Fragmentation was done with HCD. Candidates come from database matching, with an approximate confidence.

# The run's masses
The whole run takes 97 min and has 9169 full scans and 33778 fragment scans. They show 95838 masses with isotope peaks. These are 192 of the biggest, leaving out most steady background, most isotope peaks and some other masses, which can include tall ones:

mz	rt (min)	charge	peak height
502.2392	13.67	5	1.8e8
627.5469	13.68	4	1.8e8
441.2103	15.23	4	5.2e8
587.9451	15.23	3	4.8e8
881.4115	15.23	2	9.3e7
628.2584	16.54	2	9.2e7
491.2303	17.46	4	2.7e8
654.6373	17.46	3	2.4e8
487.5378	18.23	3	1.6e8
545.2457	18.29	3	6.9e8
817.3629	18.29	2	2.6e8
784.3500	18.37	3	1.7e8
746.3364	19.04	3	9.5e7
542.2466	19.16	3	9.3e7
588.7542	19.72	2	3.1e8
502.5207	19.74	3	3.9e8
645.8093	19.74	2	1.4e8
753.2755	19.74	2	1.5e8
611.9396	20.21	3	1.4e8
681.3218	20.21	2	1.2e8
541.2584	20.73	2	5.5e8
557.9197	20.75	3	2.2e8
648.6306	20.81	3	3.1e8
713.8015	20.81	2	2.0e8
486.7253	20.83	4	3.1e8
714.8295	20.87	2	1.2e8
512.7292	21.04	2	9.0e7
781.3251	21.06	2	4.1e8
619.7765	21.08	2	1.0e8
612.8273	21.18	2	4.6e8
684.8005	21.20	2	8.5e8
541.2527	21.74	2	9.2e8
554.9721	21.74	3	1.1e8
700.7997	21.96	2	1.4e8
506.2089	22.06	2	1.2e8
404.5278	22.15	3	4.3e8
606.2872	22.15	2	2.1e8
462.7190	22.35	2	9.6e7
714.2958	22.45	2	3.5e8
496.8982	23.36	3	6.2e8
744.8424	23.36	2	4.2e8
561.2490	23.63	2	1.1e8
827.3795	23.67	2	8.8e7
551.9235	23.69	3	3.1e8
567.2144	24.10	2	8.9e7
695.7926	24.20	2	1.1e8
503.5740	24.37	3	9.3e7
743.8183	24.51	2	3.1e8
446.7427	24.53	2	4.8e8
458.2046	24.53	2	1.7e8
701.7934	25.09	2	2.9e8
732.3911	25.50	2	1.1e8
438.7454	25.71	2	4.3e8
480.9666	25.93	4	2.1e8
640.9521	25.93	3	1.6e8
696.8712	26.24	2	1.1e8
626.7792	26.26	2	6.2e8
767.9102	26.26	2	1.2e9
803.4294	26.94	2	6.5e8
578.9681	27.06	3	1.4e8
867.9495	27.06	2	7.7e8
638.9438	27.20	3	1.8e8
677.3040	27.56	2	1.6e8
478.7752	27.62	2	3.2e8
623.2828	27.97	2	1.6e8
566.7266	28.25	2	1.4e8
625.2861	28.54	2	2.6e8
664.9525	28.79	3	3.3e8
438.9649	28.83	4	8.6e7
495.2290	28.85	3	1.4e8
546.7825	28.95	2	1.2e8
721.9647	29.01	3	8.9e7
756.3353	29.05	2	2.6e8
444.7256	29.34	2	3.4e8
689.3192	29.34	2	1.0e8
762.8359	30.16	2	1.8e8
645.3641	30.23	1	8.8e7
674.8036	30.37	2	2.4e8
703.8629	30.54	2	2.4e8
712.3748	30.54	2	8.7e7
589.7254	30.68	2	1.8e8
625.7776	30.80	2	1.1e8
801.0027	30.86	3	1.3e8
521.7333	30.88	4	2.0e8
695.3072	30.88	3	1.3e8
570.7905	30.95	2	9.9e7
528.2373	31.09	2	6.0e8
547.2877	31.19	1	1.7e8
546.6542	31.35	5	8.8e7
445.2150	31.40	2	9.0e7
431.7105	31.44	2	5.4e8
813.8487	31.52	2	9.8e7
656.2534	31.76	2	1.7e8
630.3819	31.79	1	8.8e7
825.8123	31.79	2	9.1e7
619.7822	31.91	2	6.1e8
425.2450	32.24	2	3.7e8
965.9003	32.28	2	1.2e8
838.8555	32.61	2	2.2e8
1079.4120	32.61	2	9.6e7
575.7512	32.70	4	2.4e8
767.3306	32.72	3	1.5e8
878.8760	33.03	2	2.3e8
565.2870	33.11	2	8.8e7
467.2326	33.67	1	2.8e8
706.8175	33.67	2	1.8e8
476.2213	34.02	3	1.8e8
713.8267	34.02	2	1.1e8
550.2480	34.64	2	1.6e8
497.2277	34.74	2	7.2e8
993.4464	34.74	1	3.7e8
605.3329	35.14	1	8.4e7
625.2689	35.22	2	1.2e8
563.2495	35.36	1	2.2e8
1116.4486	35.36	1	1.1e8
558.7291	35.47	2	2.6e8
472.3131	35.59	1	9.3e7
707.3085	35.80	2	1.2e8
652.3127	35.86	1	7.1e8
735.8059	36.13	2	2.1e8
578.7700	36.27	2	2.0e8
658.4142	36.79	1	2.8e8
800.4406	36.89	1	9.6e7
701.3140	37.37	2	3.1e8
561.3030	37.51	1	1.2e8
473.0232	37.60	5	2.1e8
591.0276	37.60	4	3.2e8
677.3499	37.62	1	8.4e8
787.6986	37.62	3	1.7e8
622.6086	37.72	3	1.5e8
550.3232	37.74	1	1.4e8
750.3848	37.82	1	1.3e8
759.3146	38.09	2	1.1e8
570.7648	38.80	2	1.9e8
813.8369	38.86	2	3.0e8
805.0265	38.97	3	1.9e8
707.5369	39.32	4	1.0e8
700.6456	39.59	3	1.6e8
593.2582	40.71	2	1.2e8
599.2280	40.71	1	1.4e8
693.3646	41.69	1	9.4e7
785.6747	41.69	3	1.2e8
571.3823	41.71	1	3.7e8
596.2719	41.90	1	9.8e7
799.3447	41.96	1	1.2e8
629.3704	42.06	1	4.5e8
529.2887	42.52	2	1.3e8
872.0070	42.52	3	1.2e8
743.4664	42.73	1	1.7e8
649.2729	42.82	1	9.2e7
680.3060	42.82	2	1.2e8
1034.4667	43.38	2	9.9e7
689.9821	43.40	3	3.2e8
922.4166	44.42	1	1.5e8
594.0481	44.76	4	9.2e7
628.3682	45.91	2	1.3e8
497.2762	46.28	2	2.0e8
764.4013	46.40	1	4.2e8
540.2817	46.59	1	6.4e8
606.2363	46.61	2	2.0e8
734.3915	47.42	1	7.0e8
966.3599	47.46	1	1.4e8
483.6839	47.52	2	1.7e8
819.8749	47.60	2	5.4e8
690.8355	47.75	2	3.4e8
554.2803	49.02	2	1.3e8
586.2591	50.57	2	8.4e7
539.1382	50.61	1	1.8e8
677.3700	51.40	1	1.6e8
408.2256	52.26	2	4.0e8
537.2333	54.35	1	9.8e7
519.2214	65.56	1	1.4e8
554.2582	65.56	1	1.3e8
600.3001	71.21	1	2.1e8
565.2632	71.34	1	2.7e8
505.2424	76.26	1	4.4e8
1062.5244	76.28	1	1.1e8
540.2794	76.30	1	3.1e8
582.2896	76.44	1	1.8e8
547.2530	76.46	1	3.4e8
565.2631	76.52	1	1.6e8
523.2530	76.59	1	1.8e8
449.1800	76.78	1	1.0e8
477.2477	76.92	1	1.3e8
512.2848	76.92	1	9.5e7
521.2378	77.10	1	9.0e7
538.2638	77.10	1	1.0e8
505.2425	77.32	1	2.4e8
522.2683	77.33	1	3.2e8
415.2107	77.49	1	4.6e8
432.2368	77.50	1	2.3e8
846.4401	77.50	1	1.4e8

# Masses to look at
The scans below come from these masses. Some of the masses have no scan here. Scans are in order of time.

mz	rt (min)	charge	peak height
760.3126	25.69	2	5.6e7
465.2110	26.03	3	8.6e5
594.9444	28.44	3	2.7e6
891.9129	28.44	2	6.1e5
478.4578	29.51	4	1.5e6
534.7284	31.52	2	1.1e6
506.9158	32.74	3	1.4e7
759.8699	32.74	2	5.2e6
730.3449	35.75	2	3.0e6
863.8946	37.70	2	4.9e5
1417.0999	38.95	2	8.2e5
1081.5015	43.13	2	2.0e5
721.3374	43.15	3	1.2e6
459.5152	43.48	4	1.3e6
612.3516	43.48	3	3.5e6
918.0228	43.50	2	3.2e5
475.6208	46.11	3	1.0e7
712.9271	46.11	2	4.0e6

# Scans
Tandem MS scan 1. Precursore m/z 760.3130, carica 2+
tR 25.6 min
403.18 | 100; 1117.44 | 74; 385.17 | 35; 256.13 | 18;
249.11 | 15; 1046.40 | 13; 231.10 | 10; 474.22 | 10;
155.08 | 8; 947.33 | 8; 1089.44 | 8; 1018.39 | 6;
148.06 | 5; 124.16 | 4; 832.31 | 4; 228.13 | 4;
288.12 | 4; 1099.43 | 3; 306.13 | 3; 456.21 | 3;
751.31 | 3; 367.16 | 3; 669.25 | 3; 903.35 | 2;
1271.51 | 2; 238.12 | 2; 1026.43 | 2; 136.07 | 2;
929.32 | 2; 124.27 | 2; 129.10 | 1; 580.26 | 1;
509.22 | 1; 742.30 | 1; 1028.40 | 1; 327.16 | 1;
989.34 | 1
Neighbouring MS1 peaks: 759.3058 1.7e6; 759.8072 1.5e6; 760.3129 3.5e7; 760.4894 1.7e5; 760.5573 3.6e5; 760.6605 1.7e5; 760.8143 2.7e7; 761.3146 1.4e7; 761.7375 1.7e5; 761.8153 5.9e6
Annotated peaks: 1117.44 is b10; 385.17 is y4-H2O; 256.13 is int. PGT; 249.11 is y2; 1046.40 is b9; 231.10 is y2-H2O; 474.22 is y5; 155.08 is int. PG; 947.33 is b8; 1089.44 is a10; 148.06 is y1; 832.31 is b7; 288.12 is y3-H2O; 1099.43 is b10-H2O; 306.13 is y3; 456.21 is y5-H2O; 751.31 is prec-H2O^2; 669.25 is b6; 1271.51 is b12; 238.12 is int. PGT-H2O; 136.07 is imm. Y; 929.32 is b8-H2O; 1028.40 is b9-H2O; 327.16 is int. APGT
ID: NKGCYCYDVAPGTE
Reliability: 80%
Runners-up: NKGYCCYDVAPGTE, 20%
These differ by one swap of neighbours.

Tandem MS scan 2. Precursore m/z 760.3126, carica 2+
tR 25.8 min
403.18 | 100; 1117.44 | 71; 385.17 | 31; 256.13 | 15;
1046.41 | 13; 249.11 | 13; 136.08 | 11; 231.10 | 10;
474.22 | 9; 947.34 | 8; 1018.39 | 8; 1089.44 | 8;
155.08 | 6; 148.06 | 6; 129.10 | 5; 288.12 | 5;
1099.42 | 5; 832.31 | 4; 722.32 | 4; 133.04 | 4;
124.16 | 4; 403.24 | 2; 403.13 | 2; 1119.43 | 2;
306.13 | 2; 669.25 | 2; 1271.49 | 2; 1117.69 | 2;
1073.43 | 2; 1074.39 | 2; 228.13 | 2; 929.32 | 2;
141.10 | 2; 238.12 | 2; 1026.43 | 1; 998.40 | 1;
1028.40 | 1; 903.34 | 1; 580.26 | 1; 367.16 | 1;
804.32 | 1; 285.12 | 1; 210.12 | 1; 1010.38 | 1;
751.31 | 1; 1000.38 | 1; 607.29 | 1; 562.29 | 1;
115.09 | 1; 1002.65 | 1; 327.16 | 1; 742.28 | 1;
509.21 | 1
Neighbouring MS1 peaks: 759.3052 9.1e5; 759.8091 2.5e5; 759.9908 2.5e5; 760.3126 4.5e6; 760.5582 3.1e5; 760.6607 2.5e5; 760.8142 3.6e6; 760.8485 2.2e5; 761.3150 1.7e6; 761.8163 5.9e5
Annotated peaks: 1117.44 is b10; 385.17 is y4-H2O; 256.13 is int. PGT; 1046.41 is b9; 249.11 is y2; 136.08 is imm. Y; 231.10 is y2-H2O; 474.22 is y5; 947.34 is b8; 1089.44 is a10; 155.08 is int. PG; 148.06 is y1; 288.12 is y3-H2O; 832.31 is b7; 306.13 is y3; 669.25 is b6; 929.32 is b8-H2O; 238.12 is int. PGT-H2O; 1028.40 is b9-H2O; 751.31 is prec-H2O^2; 327.16 is int. APGT
ID: NKGCYCYDVAPGTE
Reliability: 80%
Runners-up: NKGYCCYDVAPGTE, 20%
These differ by one swap of neighbours.

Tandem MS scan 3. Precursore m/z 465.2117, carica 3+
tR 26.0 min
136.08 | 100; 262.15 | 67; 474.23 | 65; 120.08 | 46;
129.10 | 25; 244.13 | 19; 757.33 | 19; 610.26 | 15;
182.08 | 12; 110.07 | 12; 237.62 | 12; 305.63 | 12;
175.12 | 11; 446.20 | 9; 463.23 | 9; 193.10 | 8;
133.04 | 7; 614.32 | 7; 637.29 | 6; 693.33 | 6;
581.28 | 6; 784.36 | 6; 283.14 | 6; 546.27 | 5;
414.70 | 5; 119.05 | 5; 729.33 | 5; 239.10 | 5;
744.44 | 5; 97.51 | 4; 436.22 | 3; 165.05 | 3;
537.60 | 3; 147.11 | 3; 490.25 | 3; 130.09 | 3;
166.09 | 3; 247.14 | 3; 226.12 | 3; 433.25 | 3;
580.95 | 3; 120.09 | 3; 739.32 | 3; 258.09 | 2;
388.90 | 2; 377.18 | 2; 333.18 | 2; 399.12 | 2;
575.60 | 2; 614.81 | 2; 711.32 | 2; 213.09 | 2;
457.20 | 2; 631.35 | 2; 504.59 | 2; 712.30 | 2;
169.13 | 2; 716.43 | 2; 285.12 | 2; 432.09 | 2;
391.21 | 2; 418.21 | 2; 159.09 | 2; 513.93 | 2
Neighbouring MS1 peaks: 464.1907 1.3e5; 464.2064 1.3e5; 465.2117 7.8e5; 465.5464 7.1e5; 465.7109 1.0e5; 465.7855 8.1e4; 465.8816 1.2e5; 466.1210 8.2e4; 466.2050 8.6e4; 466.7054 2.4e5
Annotated peaks: 136.08 is imm. Y; 262.15 is y2; 474.23 is y4; 120.08 is imm. F; 757.33 is b6; 610.26 is b5; 237.62 is y4^2; 305.63 is b5^2; 175.12 is y1; 446.20 is b4-NH3; 463.23 is b4; 637.29 is y5; 693.33 is b6-CH4SO; 784.36 is y6; 283.14 is b3-NH3; 546.27 is b5-CH4SO; 729.33 is a6; 226.12 is b2-NH3; 739.32 is b6-H2O; 377.18 is y3; 213.09 is int. PD; 457.20 is y4-NH3
ID: KNGYM[Oxidation]FYPDSR
Reliability: 98%

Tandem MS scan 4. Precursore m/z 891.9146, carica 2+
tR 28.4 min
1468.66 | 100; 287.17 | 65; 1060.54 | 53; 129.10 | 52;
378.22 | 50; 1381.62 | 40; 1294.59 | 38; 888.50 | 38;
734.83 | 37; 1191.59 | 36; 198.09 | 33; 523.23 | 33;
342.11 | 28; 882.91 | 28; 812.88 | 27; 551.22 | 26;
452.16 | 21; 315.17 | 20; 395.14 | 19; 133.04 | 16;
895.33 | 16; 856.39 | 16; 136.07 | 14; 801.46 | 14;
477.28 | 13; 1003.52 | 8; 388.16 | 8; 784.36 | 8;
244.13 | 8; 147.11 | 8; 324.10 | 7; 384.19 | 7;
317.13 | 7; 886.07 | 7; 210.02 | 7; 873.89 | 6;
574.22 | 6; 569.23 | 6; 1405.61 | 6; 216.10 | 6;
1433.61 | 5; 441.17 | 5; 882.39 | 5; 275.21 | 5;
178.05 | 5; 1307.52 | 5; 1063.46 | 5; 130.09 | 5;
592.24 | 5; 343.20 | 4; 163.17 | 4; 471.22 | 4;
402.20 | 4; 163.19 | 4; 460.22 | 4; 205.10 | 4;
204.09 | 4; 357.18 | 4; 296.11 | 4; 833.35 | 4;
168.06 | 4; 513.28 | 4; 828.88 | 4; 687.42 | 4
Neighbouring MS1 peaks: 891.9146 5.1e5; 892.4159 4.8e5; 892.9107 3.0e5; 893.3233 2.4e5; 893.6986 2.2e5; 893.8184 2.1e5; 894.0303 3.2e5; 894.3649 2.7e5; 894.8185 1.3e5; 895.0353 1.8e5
Annotated peaks: 1468.66 is y15; 287.17 is a4; 1060.54 is y11; 129.10 is y1-H2O; 378.22 is y3; 1381.62 is y14; 1294.59 is y13; 888.50 is y9; 734.83 is y15^2; 1191.59 is y12; 198.09 is b3-H2O; 882.91 is prec-H2O^2; 812.88 is y17^2; 315.17 is b4; 895.33 is b10; 856.39 is y18^2; 801.46 is y8; 477.28 is y4; 1003.52 is y10; 784.36 is y16^2; 244.13 is int. SGV; 147.11 is y1; 384.19 is b5-H2O; 574.22 is b7-H2O; 1405.61 is b16; 216.10 is b3; 275.21 is y2; 130.09 is y1-NH3; 592.24 is b7; 471.22 is b6-H2O; 402.20 is b5; 687.42 is y6
ID: ASGVSSCMGDSGGPLVCKK
Reliability: 99%

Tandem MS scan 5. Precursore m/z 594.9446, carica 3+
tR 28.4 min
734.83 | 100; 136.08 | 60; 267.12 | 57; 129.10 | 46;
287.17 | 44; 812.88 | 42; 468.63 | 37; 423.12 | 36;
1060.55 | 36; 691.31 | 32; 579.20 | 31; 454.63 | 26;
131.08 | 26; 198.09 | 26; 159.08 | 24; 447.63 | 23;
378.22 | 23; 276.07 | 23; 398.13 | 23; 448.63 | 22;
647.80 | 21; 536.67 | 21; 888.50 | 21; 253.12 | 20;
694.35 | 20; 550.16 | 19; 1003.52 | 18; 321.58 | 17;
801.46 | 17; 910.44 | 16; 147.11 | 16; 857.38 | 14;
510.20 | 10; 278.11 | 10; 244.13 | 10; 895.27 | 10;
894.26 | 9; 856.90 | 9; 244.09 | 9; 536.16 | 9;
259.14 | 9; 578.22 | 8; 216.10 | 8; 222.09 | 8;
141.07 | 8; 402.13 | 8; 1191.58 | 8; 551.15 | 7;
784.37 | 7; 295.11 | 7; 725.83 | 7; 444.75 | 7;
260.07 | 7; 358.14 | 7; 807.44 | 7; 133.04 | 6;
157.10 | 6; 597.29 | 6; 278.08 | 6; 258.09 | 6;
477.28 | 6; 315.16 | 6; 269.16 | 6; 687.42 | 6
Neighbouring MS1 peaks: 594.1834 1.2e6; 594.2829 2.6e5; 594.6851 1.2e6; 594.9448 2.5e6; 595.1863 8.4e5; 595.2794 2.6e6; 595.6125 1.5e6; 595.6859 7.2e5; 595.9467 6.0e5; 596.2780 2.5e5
Same neutral mass as scan 4, in a different charge state and at about the same time. The peaks in common include scan 4's y8, y9, y10, y11, y12, y15^2, y16^2 and y17^2.
Annotated peaks: 734.83 is y15^2; 129.10 is y1-H2O; 287.17 is y5-NH3^2; 812.88 is y17^2; 1060.55 is y11; 691.31 is y14^2; 131.08 is a2; 198.09 is b3-H2O; 159.08 is b2; 378.22 is y3; 647.80 is y13^2; 888.50 is y9; 1003.52 is y10; 801.46 is y8; 147.11 is y1; 244.13 is int. SGV; 216.10 is b3; 141.07 is b2-H2O; 1191.58 is y12; 784.37 is y16^2; 725.83 is y15-H2O^2; 444.75 is y9^2; 157.10 is int. GV; 477.28 is y4; 315.16 is b4; 687.42 is y6
ID: ASGVSSCMGDSGGPLVCKK
Reliability: 99%

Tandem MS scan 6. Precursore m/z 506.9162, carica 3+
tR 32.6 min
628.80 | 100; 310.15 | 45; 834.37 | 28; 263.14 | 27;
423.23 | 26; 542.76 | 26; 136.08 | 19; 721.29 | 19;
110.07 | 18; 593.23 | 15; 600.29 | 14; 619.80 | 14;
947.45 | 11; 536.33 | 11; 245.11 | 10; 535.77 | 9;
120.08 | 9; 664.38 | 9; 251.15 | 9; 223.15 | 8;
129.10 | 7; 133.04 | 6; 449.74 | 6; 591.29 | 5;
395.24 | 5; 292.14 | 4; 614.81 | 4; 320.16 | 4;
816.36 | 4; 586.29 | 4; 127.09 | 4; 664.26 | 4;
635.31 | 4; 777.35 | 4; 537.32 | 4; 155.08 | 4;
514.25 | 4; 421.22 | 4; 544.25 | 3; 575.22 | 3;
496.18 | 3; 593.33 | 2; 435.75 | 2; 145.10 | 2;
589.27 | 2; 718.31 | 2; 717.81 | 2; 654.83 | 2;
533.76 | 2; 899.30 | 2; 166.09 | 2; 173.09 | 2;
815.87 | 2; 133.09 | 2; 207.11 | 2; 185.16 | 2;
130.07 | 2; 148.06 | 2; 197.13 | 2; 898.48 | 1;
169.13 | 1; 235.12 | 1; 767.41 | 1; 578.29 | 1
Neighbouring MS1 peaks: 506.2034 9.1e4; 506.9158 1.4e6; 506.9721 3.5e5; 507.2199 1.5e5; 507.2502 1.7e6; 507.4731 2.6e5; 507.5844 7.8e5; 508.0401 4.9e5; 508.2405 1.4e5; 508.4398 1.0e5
Annotated peaks: 628.80 is b13^2; 310.15 is b3; 263.14 is y2; 423.23 is b4; 110.07 is imm. H; 593.23 is int. PHDGEG; 600.29 is b12^2; 619.80 is b13-H2O^2; 535.77 is b11^2; 120.08 is imm. F; 664.38 is b7; 251.15 is int. HL; 223.15 is int. HL-CO; 449.74 is b9^2; 591.29 is b12-H2O^2; 395.24 is a4; 292.14 is b3-H2O; 320.16 is y3; 155.08 is b2-H2O; 145.10 is a2; 166.09 is y1; 173.09 is b2; 898.48 is b9; 235.12 is int. PH
ID: TAHLIGAPHDGEGPF
Reliability: 99%

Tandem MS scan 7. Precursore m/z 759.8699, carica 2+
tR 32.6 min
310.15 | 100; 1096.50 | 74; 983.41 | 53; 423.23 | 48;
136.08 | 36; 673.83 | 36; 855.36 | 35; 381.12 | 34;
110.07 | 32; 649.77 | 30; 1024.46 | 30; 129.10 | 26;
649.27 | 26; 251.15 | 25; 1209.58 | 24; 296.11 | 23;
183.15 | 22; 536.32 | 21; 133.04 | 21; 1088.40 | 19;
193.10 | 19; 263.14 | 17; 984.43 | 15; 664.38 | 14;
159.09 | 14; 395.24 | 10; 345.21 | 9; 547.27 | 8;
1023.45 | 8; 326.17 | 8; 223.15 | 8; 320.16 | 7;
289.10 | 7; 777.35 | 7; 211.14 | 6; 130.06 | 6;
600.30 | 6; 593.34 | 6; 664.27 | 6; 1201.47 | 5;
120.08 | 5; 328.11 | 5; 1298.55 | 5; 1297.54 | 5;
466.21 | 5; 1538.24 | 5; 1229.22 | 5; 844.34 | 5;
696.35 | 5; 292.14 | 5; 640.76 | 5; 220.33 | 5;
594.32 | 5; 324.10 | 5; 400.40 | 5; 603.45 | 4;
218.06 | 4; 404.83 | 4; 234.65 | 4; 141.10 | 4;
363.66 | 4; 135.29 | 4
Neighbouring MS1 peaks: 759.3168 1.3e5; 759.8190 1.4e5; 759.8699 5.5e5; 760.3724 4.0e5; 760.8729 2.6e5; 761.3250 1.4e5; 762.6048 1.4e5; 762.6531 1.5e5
Same neutral mass as scan 6, at another charge and at about the same time. Shared peaks include scan 6's b3, b4, b7, b12^2, y2 and y3.
Annotated peaks: 310.15 is b3; 1096.50 is y11; 983.41 is y10; 423.23 is b4; 673.83 is y13^2; 855.36 is y8; 110.07 is imm. H; 251.15 is int. HL; 1209.58 is y12; 536.32 is b5; 263.14 is y2; 664.38 is b7; 395.24 is a4; 223.15 is int. HL-CO; 320.16 is y3; 600.30 is b12^2; 593.34 is b6; 120.08 is imm. F; 292.14 is b3-H2O
ID: TAHLIGAPHDGEGPF
Reliability: 99%

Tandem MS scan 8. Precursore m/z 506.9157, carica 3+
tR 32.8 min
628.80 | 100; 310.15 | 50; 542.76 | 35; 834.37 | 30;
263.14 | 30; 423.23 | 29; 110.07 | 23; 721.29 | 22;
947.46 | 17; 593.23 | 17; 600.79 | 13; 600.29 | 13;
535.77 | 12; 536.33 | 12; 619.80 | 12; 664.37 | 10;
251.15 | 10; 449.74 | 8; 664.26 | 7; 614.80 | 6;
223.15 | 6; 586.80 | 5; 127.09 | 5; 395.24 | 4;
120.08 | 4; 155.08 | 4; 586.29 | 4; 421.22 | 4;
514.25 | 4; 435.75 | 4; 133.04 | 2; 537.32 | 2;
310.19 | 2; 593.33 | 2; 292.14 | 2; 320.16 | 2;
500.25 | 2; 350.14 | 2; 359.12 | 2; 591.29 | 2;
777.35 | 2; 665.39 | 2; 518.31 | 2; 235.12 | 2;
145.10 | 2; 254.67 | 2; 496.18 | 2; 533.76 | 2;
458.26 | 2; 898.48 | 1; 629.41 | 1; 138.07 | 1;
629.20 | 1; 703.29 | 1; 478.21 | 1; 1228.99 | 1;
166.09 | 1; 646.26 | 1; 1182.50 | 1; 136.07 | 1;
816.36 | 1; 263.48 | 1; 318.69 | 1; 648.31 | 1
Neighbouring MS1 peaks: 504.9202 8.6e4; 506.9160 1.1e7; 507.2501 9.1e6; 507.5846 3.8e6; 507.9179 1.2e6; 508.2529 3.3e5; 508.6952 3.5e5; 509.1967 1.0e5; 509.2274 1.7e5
The same neutral mass as scan 7, in a different charge state and at about the same time. Shared peaks include that scan's b3, b4, b7, b12^2, y2 and y3.
Annotated peaks: 628.80 is b13^2; 310.15 is b3; 263.14 is y2; 423.23 is b4; 110.07 is imm. H; 593.23 is int. PHDGEG; 600.79 is b12^2 iso1; 600.29 is b12^2; 535.77 is b11^2; 619.80 is b13-H2O^2; 664.37 is b7; 251.15 is int. HL; 223.15 is int. HL-CO; 395.24 is a4; 120.08 is imm. F; 155.08 is b2-H2O; 292.14 is b3-H2O; 320.16 is y3; 350.14 is int. PHD; 359.12 is int. DGEG; 591.29 is b12-H2O^2; 518.31 is b5-H2O; 235.12 is int. PH; 145.10 is a2; 898.48 is b9; 166.09 is y1
ID: TAHLIGAPHDGEGPF
Reliability: 99%

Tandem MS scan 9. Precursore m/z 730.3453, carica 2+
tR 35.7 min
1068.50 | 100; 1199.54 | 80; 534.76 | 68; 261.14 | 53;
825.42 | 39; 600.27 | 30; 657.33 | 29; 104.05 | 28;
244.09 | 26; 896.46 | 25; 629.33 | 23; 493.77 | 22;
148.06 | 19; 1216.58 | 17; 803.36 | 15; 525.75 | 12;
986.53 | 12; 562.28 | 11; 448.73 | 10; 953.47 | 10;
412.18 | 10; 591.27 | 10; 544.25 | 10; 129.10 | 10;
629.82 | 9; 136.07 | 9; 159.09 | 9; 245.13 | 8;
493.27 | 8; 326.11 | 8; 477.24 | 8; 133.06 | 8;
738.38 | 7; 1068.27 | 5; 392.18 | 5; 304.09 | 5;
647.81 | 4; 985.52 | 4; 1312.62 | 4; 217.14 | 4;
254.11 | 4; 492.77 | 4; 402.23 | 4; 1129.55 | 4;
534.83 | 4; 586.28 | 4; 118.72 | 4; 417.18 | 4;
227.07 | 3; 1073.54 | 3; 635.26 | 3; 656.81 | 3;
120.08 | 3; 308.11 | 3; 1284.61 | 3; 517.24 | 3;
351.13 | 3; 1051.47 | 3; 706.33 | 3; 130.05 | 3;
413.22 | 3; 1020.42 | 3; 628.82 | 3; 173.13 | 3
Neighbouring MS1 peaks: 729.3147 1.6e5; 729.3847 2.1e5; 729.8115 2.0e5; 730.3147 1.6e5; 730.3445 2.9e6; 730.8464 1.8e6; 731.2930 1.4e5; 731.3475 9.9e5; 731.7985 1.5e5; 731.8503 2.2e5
Annotated peaks: 1068.50 is b11; 1199.54 is b12; 534.76 is b11^2; 261.14 is y2; 825.42 is b8; 600.27 is b12^2; 657.33 is b6; 104.05 is imm. M; 244.09 is b2; 896.46 is b9; 629.33 is a6; 148.06 is y1; 1216.58 is y12; 803.36 is y8; 525.75 is b11-H2O^2; 448.73 is b9^2; 953.47 is b10; 412.18 is int. PAAGD; 591.27 is b12-H2O^2; 544.25 is b5; 245.13 is int. ML; 477.24 is b10^2; 392.18 is y3; 304.09 is int. GDM; 647.81 is b13-H2O^2; 1312.62 is b13; 217.14 is int. ML-CO; 1129.55 is y11; 417.18 is int. GDML; 227.07 is b2-NH3; 635.26 is y6; 656.81 is b13^2; 1051.47 is b11-NH3; 130.05 is y1-H2O; 413.22 is b8^2
ID: DQSGRLPAAGDMLE
Reliability: 99%

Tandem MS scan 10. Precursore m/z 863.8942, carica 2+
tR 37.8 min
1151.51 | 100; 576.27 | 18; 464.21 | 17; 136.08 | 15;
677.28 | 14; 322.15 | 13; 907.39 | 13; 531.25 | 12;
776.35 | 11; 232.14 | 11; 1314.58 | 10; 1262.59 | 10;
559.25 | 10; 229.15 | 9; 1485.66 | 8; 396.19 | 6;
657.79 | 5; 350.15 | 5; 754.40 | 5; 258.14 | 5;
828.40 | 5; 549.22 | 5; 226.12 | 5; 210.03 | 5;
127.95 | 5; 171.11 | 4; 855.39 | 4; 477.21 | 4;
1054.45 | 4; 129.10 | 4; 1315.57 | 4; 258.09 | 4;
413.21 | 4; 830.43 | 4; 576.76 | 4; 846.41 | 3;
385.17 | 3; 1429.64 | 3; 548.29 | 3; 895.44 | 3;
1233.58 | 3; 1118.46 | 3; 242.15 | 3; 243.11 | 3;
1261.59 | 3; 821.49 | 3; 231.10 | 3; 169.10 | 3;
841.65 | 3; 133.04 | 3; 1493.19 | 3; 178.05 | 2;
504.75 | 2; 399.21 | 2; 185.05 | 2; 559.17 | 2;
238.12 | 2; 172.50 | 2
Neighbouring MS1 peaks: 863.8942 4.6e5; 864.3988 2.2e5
Annotated peaks: 1151.51 is y10; 576.27 is b6; 136.08 is imm. Y; 677.28 is y6; 907.39 is y8; 776.35 is y7; 232.14 is y2; 1314.58 is y11; 559.25 is b6-NH3; 1485.66 is y13; 396.19 is b5-NH3; 657.79 is y11^2; 549.22 is y5; 171.11 is b2; 855.39 is prec-NH3^2; 1054.45 is y9; 413.21 is b5; 242.15 is b3; 243.11 is int. AGN
ID: VAAGNYPFMVQSDDGR
Reliability: 99%

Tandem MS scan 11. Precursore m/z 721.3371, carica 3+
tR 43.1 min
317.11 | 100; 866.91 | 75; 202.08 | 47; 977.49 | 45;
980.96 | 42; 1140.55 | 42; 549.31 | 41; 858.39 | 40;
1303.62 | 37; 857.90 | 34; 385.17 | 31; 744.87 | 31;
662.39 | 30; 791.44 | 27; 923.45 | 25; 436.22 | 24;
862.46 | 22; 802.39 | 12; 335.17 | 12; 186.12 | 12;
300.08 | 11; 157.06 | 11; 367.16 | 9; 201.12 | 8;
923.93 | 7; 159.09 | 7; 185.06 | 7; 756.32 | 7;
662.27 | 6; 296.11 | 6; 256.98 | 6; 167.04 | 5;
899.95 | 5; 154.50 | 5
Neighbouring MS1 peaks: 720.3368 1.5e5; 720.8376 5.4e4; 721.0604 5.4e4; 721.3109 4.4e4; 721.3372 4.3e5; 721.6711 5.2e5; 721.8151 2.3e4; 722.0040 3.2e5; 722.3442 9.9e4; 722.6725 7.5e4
Annotated peaks: 317.11 is b3; 866.91 is y15^2; 202.08 is b2; 977.49 is y9; 980.96 is y17^2; 1140.55 is y10; 549.31 is y5; 858.39 is y15-NH3^2; 1303.62 is y11; 857.90 is y15-H2O^2; 744.87 is y13^2; 662.39 is y6; 791.44 is y7; 923.45 is y16^2; 436.22 is y4; 862.46 is y8; 802.39 is y14^2; 335.17 is y3; 186.12 is int. GK; 300.08 is b3-NH3; 185.06 is b2-NH3
ID: SNDIEDGKYYDAEILTGMK
Reliability: 99%

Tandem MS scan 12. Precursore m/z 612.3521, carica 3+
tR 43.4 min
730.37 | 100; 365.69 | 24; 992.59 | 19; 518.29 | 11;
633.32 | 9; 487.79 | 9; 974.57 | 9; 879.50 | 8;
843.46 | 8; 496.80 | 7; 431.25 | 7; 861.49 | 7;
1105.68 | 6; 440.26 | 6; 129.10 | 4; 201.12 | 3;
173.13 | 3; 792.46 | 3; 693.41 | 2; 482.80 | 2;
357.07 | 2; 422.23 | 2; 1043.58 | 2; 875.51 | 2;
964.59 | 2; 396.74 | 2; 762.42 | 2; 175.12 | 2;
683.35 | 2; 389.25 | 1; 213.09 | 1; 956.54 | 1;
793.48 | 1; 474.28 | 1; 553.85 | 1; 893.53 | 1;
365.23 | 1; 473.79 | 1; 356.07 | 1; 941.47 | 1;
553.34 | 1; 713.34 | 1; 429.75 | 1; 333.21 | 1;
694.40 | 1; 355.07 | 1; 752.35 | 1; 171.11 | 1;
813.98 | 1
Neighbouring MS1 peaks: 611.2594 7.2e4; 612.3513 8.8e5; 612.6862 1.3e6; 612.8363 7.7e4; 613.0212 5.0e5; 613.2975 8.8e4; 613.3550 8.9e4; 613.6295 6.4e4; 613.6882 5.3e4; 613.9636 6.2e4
Annotated peaks: 730.37 is y6; 365.69 is y6^2; 992.59 is b9; 518.29 is y4; 633.32 is y5; 487.79 is b9-H2O^2; 974.57 is b9-H2O; 879.50 is b8; 843.46 is y7; 496.80 is b9^2; 431.25 is b8-H2O^2; 861.49 is b8-H2O; 1105.68 is b10; 440.26 is b8^2; 201.12 is int. SL; 173.13 is int. SL-CO; 792.46 is b7; 693.41 is b6; 422.23 is y7^2; 1043.58 is y9; 964.59 is a9; 396.74 is b7^2; 175.12 is y1; 389.25 is y3; 213.09 is int. PD; 956.54 is y8; 553.85 is b10^2 iso1; 365.23 is b3; 553.34 is b10^2; 713.34 is y6-NH3
ID: KHVQSLVSLIPDETLR
Reliability: 99%

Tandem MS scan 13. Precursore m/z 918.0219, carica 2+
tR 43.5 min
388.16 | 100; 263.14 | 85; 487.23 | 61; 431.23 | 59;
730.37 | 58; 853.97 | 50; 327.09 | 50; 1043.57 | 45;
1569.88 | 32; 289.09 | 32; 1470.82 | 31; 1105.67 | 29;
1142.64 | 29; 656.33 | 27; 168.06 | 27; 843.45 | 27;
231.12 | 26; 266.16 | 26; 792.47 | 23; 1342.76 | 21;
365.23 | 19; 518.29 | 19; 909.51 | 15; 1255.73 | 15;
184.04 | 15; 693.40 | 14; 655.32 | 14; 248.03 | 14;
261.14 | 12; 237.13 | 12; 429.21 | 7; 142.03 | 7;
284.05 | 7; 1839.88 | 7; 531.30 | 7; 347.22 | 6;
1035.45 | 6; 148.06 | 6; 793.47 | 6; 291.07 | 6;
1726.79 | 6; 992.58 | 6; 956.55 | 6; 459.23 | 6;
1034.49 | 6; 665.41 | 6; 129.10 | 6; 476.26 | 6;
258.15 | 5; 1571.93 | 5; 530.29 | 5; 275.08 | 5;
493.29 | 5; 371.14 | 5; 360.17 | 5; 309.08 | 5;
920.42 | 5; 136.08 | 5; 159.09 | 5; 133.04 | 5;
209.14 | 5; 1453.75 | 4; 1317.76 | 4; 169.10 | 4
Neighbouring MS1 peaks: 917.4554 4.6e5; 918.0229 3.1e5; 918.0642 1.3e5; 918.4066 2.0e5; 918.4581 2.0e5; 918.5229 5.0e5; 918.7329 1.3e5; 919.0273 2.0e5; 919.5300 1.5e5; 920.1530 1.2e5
The same neutral mass as scan 12, in a different charge state and at about the same time. The peaks in common include that scan's b7, b9, b10, y4, y6, y7, y8 and y9.
Annotated peaks: 730.37 is y6; 853.97 is y15^2; 1043.57 is y9; 1569.88 is y14; 1470.82 is y13; 1105.67 is b10; 1142.64 is y10; 843.45 is y7; 266.16 is b2; 792.47 is b7; 1342.76 is y12; 365.23 is b3; 518.29 is y4; 909.51 is prec-NH3^2; 1255.73 is y11; 693.40 is b6; 237.13 is int. HV; 347.22 is b3-H2O; 992.58 is b9; 956.55 is y8; 665.41 is a6; 476.26 is b4-NH3; 493.29 is b4; 209.14 is int. HV-CO; 1317.76 is b12
ID: KHVQSLVSLIPDETLR
Reliability: 99%

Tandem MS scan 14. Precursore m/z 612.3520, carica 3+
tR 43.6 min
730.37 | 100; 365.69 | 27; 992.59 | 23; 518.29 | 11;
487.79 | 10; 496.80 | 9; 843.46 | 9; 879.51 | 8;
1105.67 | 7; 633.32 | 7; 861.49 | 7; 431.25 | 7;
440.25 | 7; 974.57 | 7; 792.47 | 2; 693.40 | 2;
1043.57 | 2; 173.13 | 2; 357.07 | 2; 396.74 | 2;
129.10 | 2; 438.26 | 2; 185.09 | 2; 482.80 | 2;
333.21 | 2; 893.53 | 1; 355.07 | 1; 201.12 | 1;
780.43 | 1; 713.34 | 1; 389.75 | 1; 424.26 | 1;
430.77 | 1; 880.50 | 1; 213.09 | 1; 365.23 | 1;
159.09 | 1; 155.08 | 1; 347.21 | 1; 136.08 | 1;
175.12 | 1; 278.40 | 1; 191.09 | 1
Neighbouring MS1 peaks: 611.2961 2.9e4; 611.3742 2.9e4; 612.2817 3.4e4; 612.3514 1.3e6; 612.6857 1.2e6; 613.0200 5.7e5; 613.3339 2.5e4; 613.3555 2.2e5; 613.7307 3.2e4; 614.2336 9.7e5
Same precursor as scan 12 and at about the same time. Recurring here: that scan's b10, y1, y4, y5, y6, y6^2, y7 and y9.
Annotated peaks: 730.37 is y6; 365.69 is y6^2; 992.59 is b9; 518.29 is y4; 487.79 is b9-H2O^2; 496.80 is b9^2; 843.46 is y7; 879.51 is b8; 1105.67 is b10; 633.32 is y5; 861.49 is b8-H2O; 431.25 is b8-H2O^2; 440.25 is b8^2; 974.57 is b9-H2O; 792.47 is b7; 693.40 is b6; 1043.57 is y9; 173.13 is int. SL-CO; 396.74 is b7^2; 185.09 is int. PD-CO; 201.12 is int. SL; 713.34 is y6-NH3; 213.09 is int. PD; 365.23 is b3; 347.21 is b6^2; 175.12 is y1
ID: KHVQSLVSLIPDETLR
Reliability: 99%

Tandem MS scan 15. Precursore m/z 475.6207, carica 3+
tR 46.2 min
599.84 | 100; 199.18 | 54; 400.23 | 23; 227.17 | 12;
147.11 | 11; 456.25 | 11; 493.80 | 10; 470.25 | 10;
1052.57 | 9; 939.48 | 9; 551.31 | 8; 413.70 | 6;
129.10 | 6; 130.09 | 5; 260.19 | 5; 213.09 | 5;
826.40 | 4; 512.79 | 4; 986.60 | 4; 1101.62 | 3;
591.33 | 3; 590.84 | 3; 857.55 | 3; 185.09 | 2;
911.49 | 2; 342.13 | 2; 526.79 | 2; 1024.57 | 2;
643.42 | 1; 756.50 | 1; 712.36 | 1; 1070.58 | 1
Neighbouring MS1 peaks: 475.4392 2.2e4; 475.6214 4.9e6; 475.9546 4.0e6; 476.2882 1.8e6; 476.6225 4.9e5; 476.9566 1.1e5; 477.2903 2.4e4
Annotated peaks: 599.84 is y10^2; 199.18 is a2; 400.23 is y10^3; 227.17 is b2; 147.11 is y1; 493.80 is y8^2; 1052.57 is b9; 551.31 is y9^2; 129.10 is y1-H2O; 130.09 is y1-NH3; 260.19 is y2; 213.09 is int. PD; 986.60 is y8; 1101.62 is y9; 591.33 is y10-NH3^2; 590.84 is y10-H2O^2; 857.55 is y7; 185.09 is int. PD-CO; 342.13 is int. PDE; 526.79 is b9^2; 1024.57 is a9; 643.42 is y5; 756.50 is y6; 712.36 is int. PDETLR
ID: LIPDETLRNILK
Reliability: 99%

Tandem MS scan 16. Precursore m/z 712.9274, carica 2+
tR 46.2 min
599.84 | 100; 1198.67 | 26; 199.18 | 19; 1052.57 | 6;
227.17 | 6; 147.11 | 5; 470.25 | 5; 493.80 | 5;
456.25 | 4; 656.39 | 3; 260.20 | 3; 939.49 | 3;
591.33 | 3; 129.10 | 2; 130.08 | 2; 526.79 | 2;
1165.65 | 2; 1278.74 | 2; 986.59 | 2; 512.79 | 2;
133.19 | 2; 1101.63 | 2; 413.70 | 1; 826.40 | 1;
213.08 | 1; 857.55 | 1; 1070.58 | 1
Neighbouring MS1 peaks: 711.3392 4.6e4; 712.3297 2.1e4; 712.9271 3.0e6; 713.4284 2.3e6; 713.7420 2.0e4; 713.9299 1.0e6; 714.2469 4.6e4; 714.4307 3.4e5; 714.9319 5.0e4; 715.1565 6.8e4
The same neutral mass as scan 15, in a different charge state and at about the same time. Shared peaks include scan 15's b9^2, y1, y2, y7, y8, y8^2, y9 and y10^2.
Annotated peaks: 599.84 is y10^2; 1198.67 is y10; 199.18 is a2; 1052.57 is b9; 227.17 is b2; 147.11 is y1; 493.80 is y8^2; 656.39 is y11^2; 260.20 is y2; 591.33 is y10-NH3^2; 129.10 is y1-H2O; 130.08 is y1-NH3; 526.79 is b9^2; 1165.65 is b10; 1278.74 is b11; 986.59 is y8; 1101.63 is y9; 213.08 is int. PD; 857.55 is y7
ID: LIPDETLRNILK
Reliability: 99%

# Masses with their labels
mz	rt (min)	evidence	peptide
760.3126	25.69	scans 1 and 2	NKGCYCYDVAPGTE (uncertain)
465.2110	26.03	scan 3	KNGYM[Oxidation]FYPDSR
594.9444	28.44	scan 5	ASGVSSCMGDSGGPLVCKK
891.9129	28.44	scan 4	ASGVSSCMGDSGGPLVCKK
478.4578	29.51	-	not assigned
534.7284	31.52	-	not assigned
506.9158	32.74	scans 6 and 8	TAHLIGAPHDGEGPF
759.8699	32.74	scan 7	TAHLIGAPHDGEGPF
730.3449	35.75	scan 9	DQSGRLPAAGDMLE
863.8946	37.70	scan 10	VAAGNYPFMVQSDDGR
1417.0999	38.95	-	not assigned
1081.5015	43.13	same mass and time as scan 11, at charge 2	SNDIEDGKYYDAEILTGMK
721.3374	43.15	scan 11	SNDIEDGKYYDAEILTGMK
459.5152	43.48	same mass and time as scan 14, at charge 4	KHVQSLVSLIPDETLR
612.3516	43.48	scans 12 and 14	KHVQSLVSLIPDETLR
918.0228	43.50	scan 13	KHVQSLVSLIPDETLR
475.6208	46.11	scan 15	LIPDETLRNILK
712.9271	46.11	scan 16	LIPDETLRNILK